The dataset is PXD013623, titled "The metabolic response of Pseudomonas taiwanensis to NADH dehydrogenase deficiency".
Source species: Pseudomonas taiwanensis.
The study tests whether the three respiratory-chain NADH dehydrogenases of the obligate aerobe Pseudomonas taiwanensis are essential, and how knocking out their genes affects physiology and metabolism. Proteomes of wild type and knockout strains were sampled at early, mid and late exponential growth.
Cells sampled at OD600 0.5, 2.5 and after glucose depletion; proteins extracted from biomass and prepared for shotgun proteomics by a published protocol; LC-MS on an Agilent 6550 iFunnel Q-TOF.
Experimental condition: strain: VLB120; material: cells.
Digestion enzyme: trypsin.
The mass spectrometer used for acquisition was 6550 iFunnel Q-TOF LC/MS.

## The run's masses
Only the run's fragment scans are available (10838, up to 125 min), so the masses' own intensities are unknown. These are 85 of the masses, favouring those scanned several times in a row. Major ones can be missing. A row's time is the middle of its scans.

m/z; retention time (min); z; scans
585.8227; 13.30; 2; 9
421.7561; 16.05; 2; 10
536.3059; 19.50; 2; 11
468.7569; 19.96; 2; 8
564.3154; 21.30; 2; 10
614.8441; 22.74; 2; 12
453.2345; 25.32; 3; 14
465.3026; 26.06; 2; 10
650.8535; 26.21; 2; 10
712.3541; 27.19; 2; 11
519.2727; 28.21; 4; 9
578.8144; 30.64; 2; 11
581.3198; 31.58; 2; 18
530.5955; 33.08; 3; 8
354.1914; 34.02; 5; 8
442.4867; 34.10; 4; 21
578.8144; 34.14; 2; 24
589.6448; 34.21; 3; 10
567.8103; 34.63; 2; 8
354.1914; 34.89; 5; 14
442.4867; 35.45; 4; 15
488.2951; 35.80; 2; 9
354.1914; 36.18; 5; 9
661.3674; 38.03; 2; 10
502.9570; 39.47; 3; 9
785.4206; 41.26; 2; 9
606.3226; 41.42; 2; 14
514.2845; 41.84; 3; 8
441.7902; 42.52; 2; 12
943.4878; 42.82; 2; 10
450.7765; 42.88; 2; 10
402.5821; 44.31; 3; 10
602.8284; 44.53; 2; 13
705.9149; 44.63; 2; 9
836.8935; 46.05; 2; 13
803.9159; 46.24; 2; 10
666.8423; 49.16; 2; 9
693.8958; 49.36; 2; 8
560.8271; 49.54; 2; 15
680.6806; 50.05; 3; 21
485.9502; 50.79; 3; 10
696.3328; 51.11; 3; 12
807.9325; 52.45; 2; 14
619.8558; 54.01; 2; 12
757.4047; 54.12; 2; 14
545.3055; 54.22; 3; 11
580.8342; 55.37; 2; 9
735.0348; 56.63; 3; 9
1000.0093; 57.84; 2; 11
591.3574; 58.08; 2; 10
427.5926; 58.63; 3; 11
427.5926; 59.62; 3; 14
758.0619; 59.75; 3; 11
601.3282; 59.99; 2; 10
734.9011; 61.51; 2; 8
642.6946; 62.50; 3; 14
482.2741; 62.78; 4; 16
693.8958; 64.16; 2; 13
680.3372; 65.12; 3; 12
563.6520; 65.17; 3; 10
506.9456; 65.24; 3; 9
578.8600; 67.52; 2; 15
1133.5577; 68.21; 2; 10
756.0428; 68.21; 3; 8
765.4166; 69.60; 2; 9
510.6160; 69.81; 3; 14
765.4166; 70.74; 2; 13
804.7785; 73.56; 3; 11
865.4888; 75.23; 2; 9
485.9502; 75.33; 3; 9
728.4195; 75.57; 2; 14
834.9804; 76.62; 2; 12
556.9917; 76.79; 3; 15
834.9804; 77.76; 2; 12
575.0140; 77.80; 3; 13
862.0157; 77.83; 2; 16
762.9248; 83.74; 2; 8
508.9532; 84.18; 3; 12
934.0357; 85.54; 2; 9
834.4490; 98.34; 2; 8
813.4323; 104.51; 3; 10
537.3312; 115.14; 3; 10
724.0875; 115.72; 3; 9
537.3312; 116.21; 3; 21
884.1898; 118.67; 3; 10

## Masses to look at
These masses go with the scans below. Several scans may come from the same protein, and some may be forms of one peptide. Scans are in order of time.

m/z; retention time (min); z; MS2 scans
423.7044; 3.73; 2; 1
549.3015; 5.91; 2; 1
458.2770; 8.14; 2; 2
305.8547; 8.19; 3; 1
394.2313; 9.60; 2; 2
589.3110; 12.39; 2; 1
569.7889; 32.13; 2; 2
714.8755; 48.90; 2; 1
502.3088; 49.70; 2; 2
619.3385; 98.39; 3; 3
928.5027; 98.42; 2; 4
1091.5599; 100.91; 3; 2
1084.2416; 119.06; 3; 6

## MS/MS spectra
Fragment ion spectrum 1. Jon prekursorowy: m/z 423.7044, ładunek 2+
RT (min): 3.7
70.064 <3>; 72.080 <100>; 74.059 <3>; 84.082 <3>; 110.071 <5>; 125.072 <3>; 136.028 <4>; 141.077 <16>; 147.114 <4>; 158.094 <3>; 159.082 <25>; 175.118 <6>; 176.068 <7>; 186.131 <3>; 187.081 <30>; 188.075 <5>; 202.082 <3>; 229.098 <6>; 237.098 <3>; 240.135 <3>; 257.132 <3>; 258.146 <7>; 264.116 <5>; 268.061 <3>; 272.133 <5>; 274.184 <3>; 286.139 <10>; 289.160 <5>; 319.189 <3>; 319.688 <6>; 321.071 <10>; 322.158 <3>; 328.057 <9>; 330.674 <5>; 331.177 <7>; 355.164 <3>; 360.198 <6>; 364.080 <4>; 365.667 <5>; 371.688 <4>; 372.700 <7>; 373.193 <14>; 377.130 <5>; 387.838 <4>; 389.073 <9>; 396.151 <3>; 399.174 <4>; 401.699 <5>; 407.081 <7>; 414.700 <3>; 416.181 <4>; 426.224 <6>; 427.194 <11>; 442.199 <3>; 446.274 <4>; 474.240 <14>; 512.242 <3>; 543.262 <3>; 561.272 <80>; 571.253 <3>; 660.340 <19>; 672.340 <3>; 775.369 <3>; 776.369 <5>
Possible sequences:
1. ADVSNANR [0.99]
Protein: Lipoprotein (HU747_12730, A0ABR6V7J1)
Annotation: y(1) +R 175.118, y(2) +N 289.160, y(3) +A 360.198, y(4) +N 474.240, y(5) +S 561.272, y(6) +V 660.340, y(6)++ 330.674, y(7) +D 775.369, b(3) +ADV 286.139, y(1)-NH3 158.094, y(2)-NH3 272.133, y(5)-H2O 543.262, y(6)-NH3++ 322.158, b(4)-H2O 355.164, a(3) 258.146, precursor-H2O++ 414.700, SN internal 202.082, Imm-V 72.080

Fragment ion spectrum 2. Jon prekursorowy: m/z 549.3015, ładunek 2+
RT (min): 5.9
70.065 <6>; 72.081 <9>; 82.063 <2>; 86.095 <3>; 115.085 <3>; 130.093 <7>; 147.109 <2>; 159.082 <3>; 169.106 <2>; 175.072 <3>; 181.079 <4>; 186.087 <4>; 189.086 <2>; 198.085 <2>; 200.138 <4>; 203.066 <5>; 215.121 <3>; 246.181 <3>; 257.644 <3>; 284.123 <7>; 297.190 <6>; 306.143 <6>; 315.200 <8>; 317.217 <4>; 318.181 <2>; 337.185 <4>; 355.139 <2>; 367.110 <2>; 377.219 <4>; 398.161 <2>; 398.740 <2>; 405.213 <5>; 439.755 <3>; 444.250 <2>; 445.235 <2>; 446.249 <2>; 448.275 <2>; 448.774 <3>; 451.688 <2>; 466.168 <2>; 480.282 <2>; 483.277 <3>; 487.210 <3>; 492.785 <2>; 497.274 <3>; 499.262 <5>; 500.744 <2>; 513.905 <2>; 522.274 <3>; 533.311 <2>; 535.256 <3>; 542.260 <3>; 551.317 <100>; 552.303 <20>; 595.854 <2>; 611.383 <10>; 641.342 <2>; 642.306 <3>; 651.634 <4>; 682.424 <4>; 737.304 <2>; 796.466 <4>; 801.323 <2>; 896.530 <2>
Possible sequences:
1. DSVNAPAKPAK [0.98]
Protein: HU family DNA-binding protein (ICN73_06855, A0A7L9GJ88)
Annotation: y(3) +PAK 315.200, y(6) +PAK 611.383, y(7) +A 682.424, y(8) +N 796.466, y(8)++ 398.740, y(9)++ +V 448.275, b(2) +DS 203.066, b(5) +VNA 487.210, y(2)-H2O 200.138, y(3)-H2O 297.190, y(9)-NH3++ 439.755, y(10)-NH3++ 483.277, b(3)-H2O 284.123, b(4)-H2O 398.161, a(2) 175.072, Imm-P 70.065, Imm-V 72.081

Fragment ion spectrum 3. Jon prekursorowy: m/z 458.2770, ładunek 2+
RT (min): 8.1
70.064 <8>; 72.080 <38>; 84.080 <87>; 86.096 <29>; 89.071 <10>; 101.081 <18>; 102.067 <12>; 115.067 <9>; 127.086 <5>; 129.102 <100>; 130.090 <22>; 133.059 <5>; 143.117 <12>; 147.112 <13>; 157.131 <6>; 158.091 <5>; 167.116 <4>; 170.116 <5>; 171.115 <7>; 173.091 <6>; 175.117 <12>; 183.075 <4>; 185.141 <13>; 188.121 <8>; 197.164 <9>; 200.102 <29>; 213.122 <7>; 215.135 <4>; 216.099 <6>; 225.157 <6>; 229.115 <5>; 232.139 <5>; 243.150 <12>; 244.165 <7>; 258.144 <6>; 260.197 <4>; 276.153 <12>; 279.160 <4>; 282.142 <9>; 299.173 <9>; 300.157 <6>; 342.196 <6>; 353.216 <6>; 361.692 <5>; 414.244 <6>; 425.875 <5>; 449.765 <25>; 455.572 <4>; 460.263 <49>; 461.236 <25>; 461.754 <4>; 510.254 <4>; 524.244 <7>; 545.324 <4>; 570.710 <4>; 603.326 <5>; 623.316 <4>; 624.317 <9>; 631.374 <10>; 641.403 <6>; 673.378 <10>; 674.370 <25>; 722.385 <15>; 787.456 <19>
Possible sequences:
1. KIEVAVEK [0.98]
Protein: Small ribosomal subunit protein uS19 (rpsS, A0ABR6VDE4)
Annotation: y(1) +K 147.112, y(2) +E 276.153, y(5) +VAV 545.324, y(6) +E 674.370, y(7) +I 787.456, y(1)-H2O 129.102, y(2)-H2O 258.144, b(2)-NH3 225.157, b(3)-H2O 353.216, precursor-NH3++ 449.765, EVA-H2O internal 282.142, EVA internal 300.157, Imm-V 72.080, Imm-K-NH3 84.080, Imm-L/I 86.096

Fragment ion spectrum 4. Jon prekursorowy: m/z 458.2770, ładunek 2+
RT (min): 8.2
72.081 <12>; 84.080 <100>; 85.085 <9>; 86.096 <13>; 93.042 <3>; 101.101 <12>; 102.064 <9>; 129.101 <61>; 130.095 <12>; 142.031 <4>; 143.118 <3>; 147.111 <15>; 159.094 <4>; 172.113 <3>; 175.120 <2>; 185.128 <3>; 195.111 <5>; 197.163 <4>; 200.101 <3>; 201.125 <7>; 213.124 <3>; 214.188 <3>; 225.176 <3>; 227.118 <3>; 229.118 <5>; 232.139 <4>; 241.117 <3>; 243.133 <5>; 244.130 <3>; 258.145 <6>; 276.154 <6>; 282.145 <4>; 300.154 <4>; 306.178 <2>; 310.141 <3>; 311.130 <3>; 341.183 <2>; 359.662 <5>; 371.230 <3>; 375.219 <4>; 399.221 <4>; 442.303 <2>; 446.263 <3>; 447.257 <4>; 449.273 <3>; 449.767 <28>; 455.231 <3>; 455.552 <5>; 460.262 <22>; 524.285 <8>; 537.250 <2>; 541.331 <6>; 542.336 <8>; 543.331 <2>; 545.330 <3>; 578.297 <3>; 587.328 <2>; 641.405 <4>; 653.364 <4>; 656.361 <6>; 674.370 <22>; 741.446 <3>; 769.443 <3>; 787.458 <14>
Same precursor as scan 3 and at about the same time. Shared peaks include that scan's y(1), y(2), y(5), y(6) and y(7).
Possible sequences:
1. KIEVAVEK [0.99]
Protein: Small ribosomal subunit protein uS19 (rpsS, A0ABR6VDE4)
Annotation: y(1) +K 147.111, y(2) +E 276.154, y(3) +V 375.219, y(4) +A 446.263, y(5) +V 545.330, y(6) +E 674.370, y(7) +I 787.458, b(3) +KIE 371.230, b(5) +VA 541.331, b(7) +VE 769.443, y(1)-H2O 129.101, y(2)-H2O 258.145, y(6)-H2O 656.361, a(2) 214.188, a(7) 741.446, precursor-H2O++ 449.273, precursor-NH3++ 449.767, EVA-H2O internal 282.145, EVA internal 300.154, EVAV internal 399.221, Imm-V 72.081, Imm-K-NH3 84.080, Imm-L/I 86.096

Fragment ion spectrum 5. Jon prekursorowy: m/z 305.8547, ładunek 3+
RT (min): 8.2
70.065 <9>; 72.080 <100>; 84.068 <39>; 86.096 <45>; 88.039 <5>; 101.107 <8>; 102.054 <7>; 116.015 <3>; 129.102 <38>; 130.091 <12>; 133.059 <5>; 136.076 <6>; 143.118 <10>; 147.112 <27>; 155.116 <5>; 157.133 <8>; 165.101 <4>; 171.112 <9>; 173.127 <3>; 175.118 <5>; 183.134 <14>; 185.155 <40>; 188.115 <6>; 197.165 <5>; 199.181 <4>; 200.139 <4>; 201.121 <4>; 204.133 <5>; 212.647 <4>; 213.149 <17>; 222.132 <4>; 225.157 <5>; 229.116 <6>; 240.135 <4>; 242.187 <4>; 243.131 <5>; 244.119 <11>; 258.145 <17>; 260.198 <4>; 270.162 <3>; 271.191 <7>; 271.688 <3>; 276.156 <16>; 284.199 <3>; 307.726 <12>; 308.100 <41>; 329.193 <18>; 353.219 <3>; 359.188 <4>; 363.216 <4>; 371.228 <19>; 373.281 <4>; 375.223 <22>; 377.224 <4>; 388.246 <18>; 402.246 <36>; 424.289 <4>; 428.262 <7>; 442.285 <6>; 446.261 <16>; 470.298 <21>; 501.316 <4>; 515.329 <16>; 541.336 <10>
The same neutral mass as scan 4, at another charge and at about the same time. The peaks in common include scan 4's b(3), b(5), y(1), y(2), y(3) and y(4).
Possible sequences:
1. KIEVAVEK [0.99]
Protein: Small ribosomal subunit protein uS19 (rpsS, A0ABR6VDE4)
Annotation: y(1) +K 147.112, y(2) +E 276.156, y(3) +V 375.223, y(3)++ 188.115, y(4) +A 446.261, b(2) +KI 242.187, b(3) +E 371.228, b(4) +V 470.298, b(5) +A 541.336, y(1)-H2O 129.102, y(2)-H2O 258.145, b(2)-NH3 225.157, b(3)-H2O 353.219, a(1) 101.107, Imm-V 72.080, Imm-L/I 86.096, Imm-E 102.054

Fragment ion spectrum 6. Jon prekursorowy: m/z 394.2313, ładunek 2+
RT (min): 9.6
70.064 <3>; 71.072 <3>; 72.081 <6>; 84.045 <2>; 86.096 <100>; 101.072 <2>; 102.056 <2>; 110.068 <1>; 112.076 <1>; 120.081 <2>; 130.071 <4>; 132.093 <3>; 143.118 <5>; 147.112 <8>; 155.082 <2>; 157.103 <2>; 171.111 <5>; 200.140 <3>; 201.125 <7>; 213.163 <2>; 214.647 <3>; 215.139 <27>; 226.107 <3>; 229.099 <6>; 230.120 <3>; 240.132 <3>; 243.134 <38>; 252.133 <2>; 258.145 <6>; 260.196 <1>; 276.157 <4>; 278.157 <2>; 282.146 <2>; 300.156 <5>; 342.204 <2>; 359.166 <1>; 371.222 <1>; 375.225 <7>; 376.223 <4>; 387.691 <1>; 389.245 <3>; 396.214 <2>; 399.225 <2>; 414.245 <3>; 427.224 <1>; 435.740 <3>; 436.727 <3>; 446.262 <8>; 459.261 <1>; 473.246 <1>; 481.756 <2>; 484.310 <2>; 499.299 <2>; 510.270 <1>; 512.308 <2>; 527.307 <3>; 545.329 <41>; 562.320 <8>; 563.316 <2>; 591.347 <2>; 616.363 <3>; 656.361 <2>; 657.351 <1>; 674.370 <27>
Against scan 3, the neutral mass is about 128.09 Da lighter. Recurring here: that scan's y(1), y(2), y(5) and y(6).
Possible sequences:
1. IEVAVEK [0.99]
Protein: Small ribosomal subunit protein uS19 (rpsS, A0ABR6VDE4)
Annotation: y(1) +K 147.112, y(2) +E 276.157, y(3) +V 375.225, y(4) +A 446.262, y(5) +V 545.329, y(6) +E 674.370, b(2) +IE 243.134, b(3) +V 342.204, b(5) +AV 512.308, y(2)-H2O 258.145, y(6)-H2O 656.361, y(6)-NH3 657.351, a(2) 215.139, VA-CO internal 143.118, VA internal 171.111, EVA-H2O internal 282.146, EVA internal 300.156, EVAV internal 399.225, Imm-V 72.081, Imm-E-H2O 84.045, Imm-L/I 86.096, Imm-E 102.056

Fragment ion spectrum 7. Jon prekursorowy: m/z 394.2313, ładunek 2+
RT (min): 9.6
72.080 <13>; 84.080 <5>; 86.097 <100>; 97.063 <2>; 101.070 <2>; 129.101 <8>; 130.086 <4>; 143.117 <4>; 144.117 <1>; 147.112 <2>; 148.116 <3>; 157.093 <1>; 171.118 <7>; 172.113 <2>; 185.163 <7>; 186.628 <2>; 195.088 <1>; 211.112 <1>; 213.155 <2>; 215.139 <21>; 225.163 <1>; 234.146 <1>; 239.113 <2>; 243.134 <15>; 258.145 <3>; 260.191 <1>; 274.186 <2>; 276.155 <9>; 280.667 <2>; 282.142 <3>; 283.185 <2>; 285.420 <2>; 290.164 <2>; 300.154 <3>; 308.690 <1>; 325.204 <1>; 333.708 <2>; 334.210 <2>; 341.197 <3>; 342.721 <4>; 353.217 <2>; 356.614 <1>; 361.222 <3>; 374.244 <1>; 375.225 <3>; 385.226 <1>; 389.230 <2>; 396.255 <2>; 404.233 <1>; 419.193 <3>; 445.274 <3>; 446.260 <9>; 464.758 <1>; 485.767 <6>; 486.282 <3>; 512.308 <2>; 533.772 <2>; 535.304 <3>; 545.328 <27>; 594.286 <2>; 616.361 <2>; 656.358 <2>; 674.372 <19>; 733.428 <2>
Same precursor as scan 6 and at about the same time. Recurring here: scan 6's b(2), b(5), y(1), y(2), y(3), y(4), y(5) and y(6).
Possible sequences:
1. IEVAVEK [0.99]
Protein: Small ribosomal subunit protein uS19 (rpsS, A0ABR6VDE4)
Annotation: y(1) +K 147.112, y(2) +E 276.155, y(3) +V 375.225, y(4) +A 446.260, y(5) +V 545.328, y(6) +E 674.372, b(2) +IE 243.134, b(5) +VAV 512.308, y(1)-H2O 129.101, y(1)-NH3 130.086, y(2)-H2O 258.145, y(6)-H2O 656.358, a(2) 215.139, precursor-H2O++ 385.226, EVA internal 300.154, Imm-V 72.080, Imm-K-NH3 84.080, Imm-L/I 86.097

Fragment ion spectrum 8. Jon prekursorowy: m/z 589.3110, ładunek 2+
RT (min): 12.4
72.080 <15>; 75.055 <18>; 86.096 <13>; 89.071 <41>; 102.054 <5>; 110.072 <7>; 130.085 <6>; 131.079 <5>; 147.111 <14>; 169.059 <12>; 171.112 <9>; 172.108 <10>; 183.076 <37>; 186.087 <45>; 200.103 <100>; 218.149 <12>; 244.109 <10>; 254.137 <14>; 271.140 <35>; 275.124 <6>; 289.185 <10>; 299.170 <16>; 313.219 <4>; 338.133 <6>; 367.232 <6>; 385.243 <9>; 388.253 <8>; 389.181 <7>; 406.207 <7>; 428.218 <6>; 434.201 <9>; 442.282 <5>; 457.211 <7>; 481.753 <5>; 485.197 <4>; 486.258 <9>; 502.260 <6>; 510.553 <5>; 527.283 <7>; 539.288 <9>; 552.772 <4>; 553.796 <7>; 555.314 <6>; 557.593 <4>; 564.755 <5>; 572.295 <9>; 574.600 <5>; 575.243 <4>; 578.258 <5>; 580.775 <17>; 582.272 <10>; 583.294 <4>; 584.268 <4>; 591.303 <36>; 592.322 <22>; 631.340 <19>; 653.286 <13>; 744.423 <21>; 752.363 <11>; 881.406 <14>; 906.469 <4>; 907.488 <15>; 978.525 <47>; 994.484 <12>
Possible sequences:
1. AQAYINEVAAK [0.99]
Protein: Transketolase (tkt, A0A7L9GKR2)
Annotation: y(1) +K 147.111, y(2) +A 218.149, y(3) +A 289.185, y(4) +V 388.253, y(6) +NE 631.340, y(7) +I 744.423, y(8) +Y 907.488, y(9) +A 978.525, y(10)++ +Q 553.796, b(2) +AQ 200.103, b(3) +A 271.140, b(4) +Y 434.201, y(1)-NH3 130.085, b(2)-NH3 183.076, a(2) 172.108, a(4) 406.207, VA internal 171.112, Imm-V 72.080, Imm-L/I 86.096, Imm-E 102.054

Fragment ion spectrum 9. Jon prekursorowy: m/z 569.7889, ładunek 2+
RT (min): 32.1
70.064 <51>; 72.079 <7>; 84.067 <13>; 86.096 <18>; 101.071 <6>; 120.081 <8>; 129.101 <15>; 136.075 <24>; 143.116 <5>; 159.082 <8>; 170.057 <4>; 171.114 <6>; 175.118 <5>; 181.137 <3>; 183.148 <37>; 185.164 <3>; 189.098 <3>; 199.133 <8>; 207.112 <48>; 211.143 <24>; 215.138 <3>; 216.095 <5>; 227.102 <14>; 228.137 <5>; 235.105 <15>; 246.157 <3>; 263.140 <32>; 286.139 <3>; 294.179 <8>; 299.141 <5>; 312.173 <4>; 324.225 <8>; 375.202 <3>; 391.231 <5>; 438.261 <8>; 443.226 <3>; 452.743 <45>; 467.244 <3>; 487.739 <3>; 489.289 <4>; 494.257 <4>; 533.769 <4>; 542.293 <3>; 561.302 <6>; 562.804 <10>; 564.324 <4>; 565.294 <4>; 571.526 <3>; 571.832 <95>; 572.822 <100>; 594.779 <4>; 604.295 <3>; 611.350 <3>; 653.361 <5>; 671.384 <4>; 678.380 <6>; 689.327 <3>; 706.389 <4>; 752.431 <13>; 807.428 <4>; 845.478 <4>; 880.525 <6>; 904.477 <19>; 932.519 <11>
Possible sequences:
1. AYPELAAEFK [0.99]
Protein: Transketolase (tkt, A0A7L9GKR2)
Annotation: y(2) +FK 294.179, y(4) +AE 494.257, y(5) +A 565.294, y(6) +L 678.380, y(7) +E 807.428, y(8) +P 904.477, y(8)++ 452.743, b(2) +AY 235.105, y(1)-H2O 129.101, a(2) 207.112, Imm-P 70.064, Imm-L/I 86.096, Imm-F 120.081, Imm-Y 136.075

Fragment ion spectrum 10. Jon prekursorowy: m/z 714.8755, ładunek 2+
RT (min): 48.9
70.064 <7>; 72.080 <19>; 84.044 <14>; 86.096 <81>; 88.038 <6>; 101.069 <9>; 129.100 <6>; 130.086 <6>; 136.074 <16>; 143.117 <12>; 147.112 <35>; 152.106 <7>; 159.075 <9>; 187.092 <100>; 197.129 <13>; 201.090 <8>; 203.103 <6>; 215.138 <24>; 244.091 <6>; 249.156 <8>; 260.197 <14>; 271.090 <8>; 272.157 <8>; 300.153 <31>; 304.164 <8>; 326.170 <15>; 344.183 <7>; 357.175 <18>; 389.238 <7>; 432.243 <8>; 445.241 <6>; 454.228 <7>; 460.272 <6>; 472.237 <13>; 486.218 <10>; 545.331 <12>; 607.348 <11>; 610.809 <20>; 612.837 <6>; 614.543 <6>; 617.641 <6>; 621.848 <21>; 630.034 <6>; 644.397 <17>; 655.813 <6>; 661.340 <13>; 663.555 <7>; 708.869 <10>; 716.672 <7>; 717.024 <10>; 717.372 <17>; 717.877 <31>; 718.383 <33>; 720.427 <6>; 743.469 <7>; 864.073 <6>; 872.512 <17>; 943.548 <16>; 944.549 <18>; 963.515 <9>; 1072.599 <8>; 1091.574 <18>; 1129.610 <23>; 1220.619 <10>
Possible sequences:
1. GELGEAEVVLDAVK [0.99]
Protein: Thioredoxin (trxA, A0ABR6VE97)
Annotation: y(1) +K 147.112, y(4) +DAV 432.243, y(5) +L 545.331, y(6) +V 644.397, y(7) +V 743.469, y(8) +E 872.512, y(9) +A 943.548, y(10) +E 1072.599, y(11) +G 1129.610, y(12)++ +L 621.848, b(3) +GEL 300.153, b(4) +G 357.175, b(5) +E 486.218, y(1)-NH3 130.086, y(12)-H2O++ 612.837, a(2) 159.075, a(3) 272.157, Imm-V 72.080, Imm-E-H2O 84.044, Imm-L/I 86.096, Imm-D 88.038, y(9) isotope 944.549

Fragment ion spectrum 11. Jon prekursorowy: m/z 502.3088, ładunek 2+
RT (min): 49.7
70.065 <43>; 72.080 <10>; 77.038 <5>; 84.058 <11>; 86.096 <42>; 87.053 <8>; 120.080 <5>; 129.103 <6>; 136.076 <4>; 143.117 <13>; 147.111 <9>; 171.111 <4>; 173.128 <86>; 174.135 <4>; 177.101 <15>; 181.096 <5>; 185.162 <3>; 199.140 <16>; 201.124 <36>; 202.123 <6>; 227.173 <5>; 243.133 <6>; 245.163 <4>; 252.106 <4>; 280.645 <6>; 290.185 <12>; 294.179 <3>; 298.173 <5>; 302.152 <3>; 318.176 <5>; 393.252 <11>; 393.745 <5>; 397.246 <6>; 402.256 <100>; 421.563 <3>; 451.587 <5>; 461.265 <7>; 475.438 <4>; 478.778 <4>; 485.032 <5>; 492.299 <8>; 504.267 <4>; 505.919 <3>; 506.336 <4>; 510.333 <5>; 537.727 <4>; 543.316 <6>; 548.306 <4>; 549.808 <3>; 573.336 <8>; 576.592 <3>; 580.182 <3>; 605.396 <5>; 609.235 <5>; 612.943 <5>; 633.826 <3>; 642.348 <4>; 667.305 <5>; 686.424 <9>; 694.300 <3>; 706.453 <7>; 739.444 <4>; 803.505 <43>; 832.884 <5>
Possible sequences:
1. SLPTVVLFK [0.98]
Protein: Thioredoxin (trxA, A0ABR6VE97)
Annotation: y(1) +K 147.111, y(2) +F 294.179, y(4) +VL 506.336, y(5) +V 605.396, y(6) +T 706.453, y(7) +P 803.505, y(7)++ 402.256, b(2) +SL 201.124, b(3) +P 298.173, y(1)-H2O 129.103, y(7)-H2O++ 393.252, y(7)-NH3++ 393.745, a(2) 173.128, PTVV internal 397.246, PTVVL internal 510.333, Imm-P 70.065, Imm-V 72.080, Imm-L/I 86.096, Imm-F 120.080

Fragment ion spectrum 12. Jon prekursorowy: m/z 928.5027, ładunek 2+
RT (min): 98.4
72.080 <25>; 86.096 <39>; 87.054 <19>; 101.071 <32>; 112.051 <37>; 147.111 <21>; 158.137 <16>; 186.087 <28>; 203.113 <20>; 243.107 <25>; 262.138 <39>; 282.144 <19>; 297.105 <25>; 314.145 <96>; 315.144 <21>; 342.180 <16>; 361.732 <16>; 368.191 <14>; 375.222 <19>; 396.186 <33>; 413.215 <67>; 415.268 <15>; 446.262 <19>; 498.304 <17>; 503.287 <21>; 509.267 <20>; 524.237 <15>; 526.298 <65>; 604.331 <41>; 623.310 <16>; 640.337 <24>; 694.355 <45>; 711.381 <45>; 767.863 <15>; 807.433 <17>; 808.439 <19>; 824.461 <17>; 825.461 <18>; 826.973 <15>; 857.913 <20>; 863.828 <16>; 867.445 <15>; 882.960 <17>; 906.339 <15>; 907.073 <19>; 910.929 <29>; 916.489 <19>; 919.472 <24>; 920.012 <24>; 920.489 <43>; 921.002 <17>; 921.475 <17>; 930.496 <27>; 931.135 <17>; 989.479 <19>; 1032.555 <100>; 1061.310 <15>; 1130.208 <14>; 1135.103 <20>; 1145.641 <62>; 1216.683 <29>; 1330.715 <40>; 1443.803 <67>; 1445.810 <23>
Possible sequences:
1. ANQVLNAILDSITGALDK [0.99]
Protein: HU family DNA-binding protein (ICN73_06855, A0A7L9GJ88)
Annotation: y(1) +K 147.111, y(2) +D 262.138, y(3) +L 375.222, y(4) +A 446.262, y(5) +G 503.287, y(6) +T 604.331, y(9) +DSI 919.472, y(10) +L 1032.555, y(11) +I 1145.641, y(12) +A 1216.683, y(13) +N 1330.715, y(14) +L 1443.803, b(2) +AN 186.087, b(3) +Q 314.145, b(4) +V 413.215, b(5) +L 526.298, b(6) +N 640.337, b(7) +A 711.381, b(8) +I 824.461, y(16)-H2O++ 826.973, b(4)-NH3 396.186, b(5)-NH3 509.267, b(6)-NH3 623.310, b(7)-NH3 694.355, b(8)-NH3 807.433, a(5) 498.304, precursor-NH3++ 920.012, NQ internal 243.107, Imm-V 72.080, Imm-L/I 86.096, Imm-N 87.054, Imm-Q 101.071, b(8) isotope 825.461

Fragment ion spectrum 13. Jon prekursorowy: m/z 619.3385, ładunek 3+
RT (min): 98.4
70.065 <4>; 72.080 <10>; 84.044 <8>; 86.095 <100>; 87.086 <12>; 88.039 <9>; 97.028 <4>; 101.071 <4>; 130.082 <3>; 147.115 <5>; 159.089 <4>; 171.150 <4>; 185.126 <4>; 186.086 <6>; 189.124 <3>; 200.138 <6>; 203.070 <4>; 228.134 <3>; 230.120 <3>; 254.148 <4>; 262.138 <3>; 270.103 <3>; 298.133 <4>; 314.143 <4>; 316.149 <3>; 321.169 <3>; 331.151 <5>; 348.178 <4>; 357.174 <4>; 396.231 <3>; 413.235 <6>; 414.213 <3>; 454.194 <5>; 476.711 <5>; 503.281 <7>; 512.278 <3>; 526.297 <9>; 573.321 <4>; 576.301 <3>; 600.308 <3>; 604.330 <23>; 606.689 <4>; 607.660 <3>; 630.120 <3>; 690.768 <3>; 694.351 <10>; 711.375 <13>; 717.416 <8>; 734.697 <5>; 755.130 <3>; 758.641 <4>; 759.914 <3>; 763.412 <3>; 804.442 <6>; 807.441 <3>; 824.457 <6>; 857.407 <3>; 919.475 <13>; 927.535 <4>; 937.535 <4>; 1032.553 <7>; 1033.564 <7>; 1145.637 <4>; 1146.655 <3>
Same neutral mass as scan 12, in a different charge state and at about the same time. Recurring here: scan 12's b(8), y(1), y(2), y(5), y(6), y(9), y(10) and y(11).
Possible sequences:
1. ANQVLNAILDSITGALDK [0.99]
Protein: HU family DNA-binding protein (ICN73_06855, A0A7L9GJ88)
Annotation: y(1) +K 147.115, y(2) +D 262.138, y(5) +GAL 503.281, y(6) +T 604.330, y(7) +I 717.416, y(8) +S 804.442, y(9) +D 919.475, y(10) +L 1032.553, y(11) +I 1145.637, y(11)++ 573.321, b(2) +AN 186.086, b(3) +Q 314.143, b(5) +VL 526.297, b(7) +NA 711.375, b(8) +I 824.457, b(9) +L 937.535, b(7)-NH3 694.351, b(8)-NH3 807.441, AI internal 185.126, QV-CO internal 200.138, QV internal 228.134, LDS internal 316.149, GALD internal 357.174, AILD internal 413.235, Imm-V 72.080, Imm-Q-NH3 84.044, Imm-L/I 86.095, Imm-D 88.039, Imm-Q 101.071, y(10) isotope 1033.564

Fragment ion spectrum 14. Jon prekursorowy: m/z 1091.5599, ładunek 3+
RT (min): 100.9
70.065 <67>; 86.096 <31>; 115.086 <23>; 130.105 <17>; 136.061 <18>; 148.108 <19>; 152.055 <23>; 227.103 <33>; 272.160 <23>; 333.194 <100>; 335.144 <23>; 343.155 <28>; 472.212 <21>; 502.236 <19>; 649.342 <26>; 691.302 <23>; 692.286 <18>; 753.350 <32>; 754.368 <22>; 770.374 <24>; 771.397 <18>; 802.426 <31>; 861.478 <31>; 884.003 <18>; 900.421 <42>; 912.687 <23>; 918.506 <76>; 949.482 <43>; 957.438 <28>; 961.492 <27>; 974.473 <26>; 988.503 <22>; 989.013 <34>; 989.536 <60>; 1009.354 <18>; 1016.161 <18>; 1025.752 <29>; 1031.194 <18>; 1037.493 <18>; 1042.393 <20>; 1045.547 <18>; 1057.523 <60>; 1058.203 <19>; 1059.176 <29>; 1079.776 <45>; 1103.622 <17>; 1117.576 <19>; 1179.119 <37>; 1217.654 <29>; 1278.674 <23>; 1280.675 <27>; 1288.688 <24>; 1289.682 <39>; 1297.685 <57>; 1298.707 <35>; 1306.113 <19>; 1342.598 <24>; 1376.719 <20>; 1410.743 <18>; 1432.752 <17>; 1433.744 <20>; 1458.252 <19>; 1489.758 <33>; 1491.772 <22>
Possible sequences:
1. ASQNALNAFGPLLPEFLGGSADLAGSNLTLWK [0.90]
Protein: Transketolase (tkt, A0A7L9GKR2)
Annotation: y(2) +WK 333.194, y(7) 861.478, y(8) +G 918.506, y(9) +A 989.536, y(11) +DL 1217.654, y(12) +A 1288.688, y(14) +GS 1432.752, y(15) +G 1489.758, y(19)++ 988.503, b(5) 472.212, b(8) +LNA 770.374, b(10) +FG 974.473, b(13) +PLL 1297.685, y(25)-H2O++ 1278.674, b(8)-NH3 753.350, b(9)-NH3 900.421, b(10)-NH3 957.438, b(13)-NH3 1280.675, b(14)-H2O 1376.719, PE internal 227.103, Imm-P 70.065, Imm-L/I 86.096, y(14) isotope 1433.744

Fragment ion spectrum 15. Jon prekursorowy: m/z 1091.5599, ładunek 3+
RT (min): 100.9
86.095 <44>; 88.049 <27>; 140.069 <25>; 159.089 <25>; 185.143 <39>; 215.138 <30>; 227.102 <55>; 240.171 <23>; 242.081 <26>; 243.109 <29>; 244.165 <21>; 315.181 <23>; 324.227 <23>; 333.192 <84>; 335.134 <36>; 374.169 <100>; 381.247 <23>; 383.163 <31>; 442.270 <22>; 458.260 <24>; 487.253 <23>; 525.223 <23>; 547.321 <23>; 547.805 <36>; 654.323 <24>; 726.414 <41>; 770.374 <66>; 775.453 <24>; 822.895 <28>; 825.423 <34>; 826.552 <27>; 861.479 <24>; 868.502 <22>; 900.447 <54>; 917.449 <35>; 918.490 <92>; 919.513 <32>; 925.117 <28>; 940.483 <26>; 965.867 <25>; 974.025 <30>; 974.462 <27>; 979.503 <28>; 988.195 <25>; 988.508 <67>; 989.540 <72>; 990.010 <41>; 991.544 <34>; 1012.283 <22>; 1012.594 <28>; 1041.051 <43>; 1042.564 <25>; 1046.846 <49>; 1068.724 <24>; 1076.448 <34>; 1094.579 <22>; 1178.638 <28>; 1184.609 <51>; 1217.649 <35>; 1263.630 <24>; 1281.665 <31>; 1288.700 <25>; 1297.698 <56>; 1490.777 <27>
The same precursor as scan 14 and at about the same time. Recurring here: scan 14's b(13), y(2), y(7), y(8), y(9), y(11), y(12) and y(19)++.
Possible sequences:
1. ASQNALNAFGPLLPEFLGGSADLAGSNLTLWK [0.90]
Protein: Transketolase (tkt, A0A7L9GKR2)
Annotation: y(2) +WK 333.192, y(4) +TL 547.321, y(7) +SNL 861.479, y(8) +G 918.490, y(9) +A 989.540, y(11) +DL 1217.649, y(12) +A 1288.700, y(19)++ 988.508, y(23)++ 1178.638, b(8) 770.374, b(9) +F 917.449, b(10) +G 974.462, b(12) +PL 1184.609, b(13) +L 1297.698, y(2)-H2O 315.181, y(19)-H2O++ 979.503, b(4)-H2O 383.163, PLL internal 324.227, PEF internal 374.169, GPLL internal 381.247, LPEF internal 487.253, Imm-L/I 86.095, Imm-W 159.089

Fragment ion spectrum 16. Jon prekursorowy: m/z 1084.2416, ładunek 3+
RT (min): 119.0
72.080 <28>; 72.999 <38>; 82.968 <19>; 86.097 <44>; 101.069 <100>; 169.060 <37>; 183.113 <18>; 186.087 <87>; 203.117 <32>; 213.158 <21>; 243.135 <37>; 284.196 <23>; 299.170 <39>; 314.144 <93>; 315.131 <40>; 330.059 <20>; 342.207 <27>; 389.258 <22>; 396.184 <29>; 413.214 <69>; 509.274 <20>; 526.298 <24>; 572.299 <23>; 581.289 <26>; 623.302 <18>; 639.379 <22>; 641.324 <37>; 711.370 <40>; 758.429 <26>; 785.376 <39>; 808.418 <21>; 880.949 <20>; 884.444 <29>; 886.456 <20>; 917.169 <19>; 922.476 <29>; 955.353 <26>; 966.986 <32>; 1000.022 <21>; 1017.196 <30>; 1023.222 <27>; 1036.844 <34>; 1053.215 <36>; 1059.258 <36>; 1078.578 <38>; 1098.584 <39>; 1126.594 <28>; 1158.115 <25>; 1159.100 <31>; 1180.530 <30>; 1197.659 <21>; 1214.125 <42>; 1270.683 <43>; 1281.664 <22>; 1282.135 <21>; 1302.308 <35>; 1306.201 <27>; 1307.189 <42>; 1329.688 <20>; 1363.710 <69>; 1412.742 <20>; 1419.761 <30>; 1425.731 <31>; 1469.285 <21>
Against scan 13, this peptide measures about 1394.71 Da heavier. Recurring here: that scan's b(2), b(3), b(5) and b(7). Shifted by that mass, divided by the ion's charge: scan 13's y(11)++ to 1270.683 (y(24)++ here).
Possible sequences:
1. ANQVLNAILDSITGALDKDTVTLVGFGTFEK [0.90]
Protein: HU family DNA-binding protein (ICN73_06855, A0A7L9GJ88)
Annotation: y(5) 581.289, y(7) +GF 785.376, y(8) +V 884.444, y(10) +TL 1098.584, y(11) +V 1197.659, y(19)++ 1000.022, y(23)++ 1214.125, y(24)++ +I 1270.683, y(25)++ +A 1306.201, y(27)++ +LN 1419.761, y(28)++ +V 1469.285, b(2) +AN 186.087, b(3) +Q 314.144, b(4) +V 413.214, b(5) +L 526.298, b(7) +NA 711.370, y(12)-NH3 1281.664, b(2)-NH3 169.060, b(4)-NH3 396.184, b(5)-NH3 509.274, precursor-NH3+++ 1078.578, VL internal 213.158, LNA internal 299.170, Imm-V 72.080, Imm-L/I 86.097, Imm-Q 101.069

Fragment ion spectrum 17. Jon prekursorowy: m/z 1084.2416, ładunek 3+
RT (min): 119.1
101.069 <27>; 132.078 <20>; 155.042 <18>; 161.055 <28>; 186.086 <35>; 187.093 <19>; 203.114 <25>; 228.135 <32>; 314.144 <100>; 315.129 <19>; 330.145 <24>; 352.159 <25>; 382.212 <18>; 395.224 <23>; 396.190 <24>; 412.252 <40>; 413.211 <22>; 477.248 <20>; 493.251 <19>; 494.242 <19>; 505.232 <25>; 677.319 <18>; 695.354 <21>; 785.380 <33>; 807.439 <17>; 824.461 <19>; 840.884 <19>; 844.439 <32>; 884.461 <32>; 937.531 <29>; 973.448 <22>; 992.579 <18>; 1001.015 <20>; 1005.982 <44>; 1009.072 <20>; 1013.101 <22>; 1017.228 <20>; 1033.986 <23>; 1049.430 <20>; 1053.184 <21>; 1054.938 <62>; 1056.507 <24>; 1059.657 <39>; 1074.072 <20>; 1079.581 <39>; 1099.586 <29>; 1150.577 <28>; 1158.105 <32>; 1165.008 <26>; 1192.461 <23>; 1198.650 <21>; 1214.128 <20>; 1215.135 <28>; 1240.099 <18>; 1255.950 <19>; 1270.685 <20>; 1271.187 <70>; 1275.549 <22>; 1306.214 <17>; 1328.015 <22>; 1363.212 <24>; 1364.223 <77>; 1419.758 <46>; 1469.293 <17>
Same precursor as scan 16 and at about the same time. Recurring here: that scan's b(4), y(7), y(8), y(23)++, y(24)++, y(25)++, y(27)++ and y(28)++.
Possible sequences:
1. ANQVLNAILDSITGALDKDTVTLVGFGTFEK [0.90]
Protein: HU family DNA-binding protein (ICN73_06855, A0A7L9GJ88)
Annotation: y(7) 785.380, y(8) +V 884.461, y(23)++ 1214.128, y(24)++ +I 1270.685, y(25)++ +A 1306.214, y(26)++ +N 1363.212, y(27)++ +L 1419.758, y(28)++ +V 1469.293, b(2) +AN 186.086, b(3) +Q 314.144, b(4) +V 413.211, b(8) 824.461, b(9) +L 937.531, b(27)++ 1364.223, y(3)-H2O++ 203.114, b(4)-NH3 396.190, b(8)-NH3 807.439, LNAI internal 412.252, Imm-Q 101.069

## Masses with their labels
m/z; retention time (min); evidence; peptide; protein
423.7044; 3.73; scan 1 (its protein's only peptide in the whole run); ADVSNANR; Lipoprotein (A0ABR6V7J1) (rests on one peptide)
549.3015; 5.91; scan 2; DSVNAPAKPAK; HU family DNA-binding protein (A0A7L9GJ88)
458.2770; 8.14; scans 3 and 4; KIEVAVEK; rpsS
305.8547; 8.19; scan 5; KIEVAVEK; rpsS
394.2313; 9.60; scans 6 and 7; IEVAVEK; rpsS
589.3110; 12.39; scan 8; AQAYINEVAAK; tkt
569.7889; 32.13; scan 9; AYPELAAEFK; tkt
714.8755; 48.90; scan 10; GELGEAEVVLDAVK; trxA
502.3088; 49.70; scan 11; SLPTVVLFK; trxA
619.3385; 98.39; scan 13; ANQVLNAILDSITGALDK; HU family DNA-binding protein (A0A7L9GJ88)
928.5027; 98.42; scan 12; ANQVLNAILDSITGALDK; HU family DNA-binding protein (A0A7L9GJ88)
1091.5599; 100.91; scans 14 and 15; ASQNALNAFGPLLPEFLGGSADLAGSNLTLWK; tkt
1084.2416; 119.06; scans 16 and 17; ANQVLNAILDSITGALDKDTVTLVGFGTFEK; HU family DNA-binding protein (A0A7L9GJ88)

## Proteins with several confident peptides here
- Scans 2, 12, 13, 16 and 17: 3 peptides of HU family DNA-binding protein (ICN73_06855, A0A7L9GJ88). These scans cover residues 21-51 and 86-96 of its 99 residues.
- Scans 3, 4, 5, 6 and 7: 2 peptides of Small ribosomal subunit protein uS19 (rpsS, A0ABR6VDE4). These scans cover residues 18-25 of its 91 residues.
- Scans 8, 9, 14 and 15: 3 peptides of Transketolase (tkt, A0A7L9GKR2). These scans cover residues 316-325, 340-350 and 359-390 of its 665 residues.
- Scans 10 and 11: 2 peptides of Thioredoxin (trxA, A0ABR6VE97). These scans cover residues 80-88 and 168-181 of its 290 residues.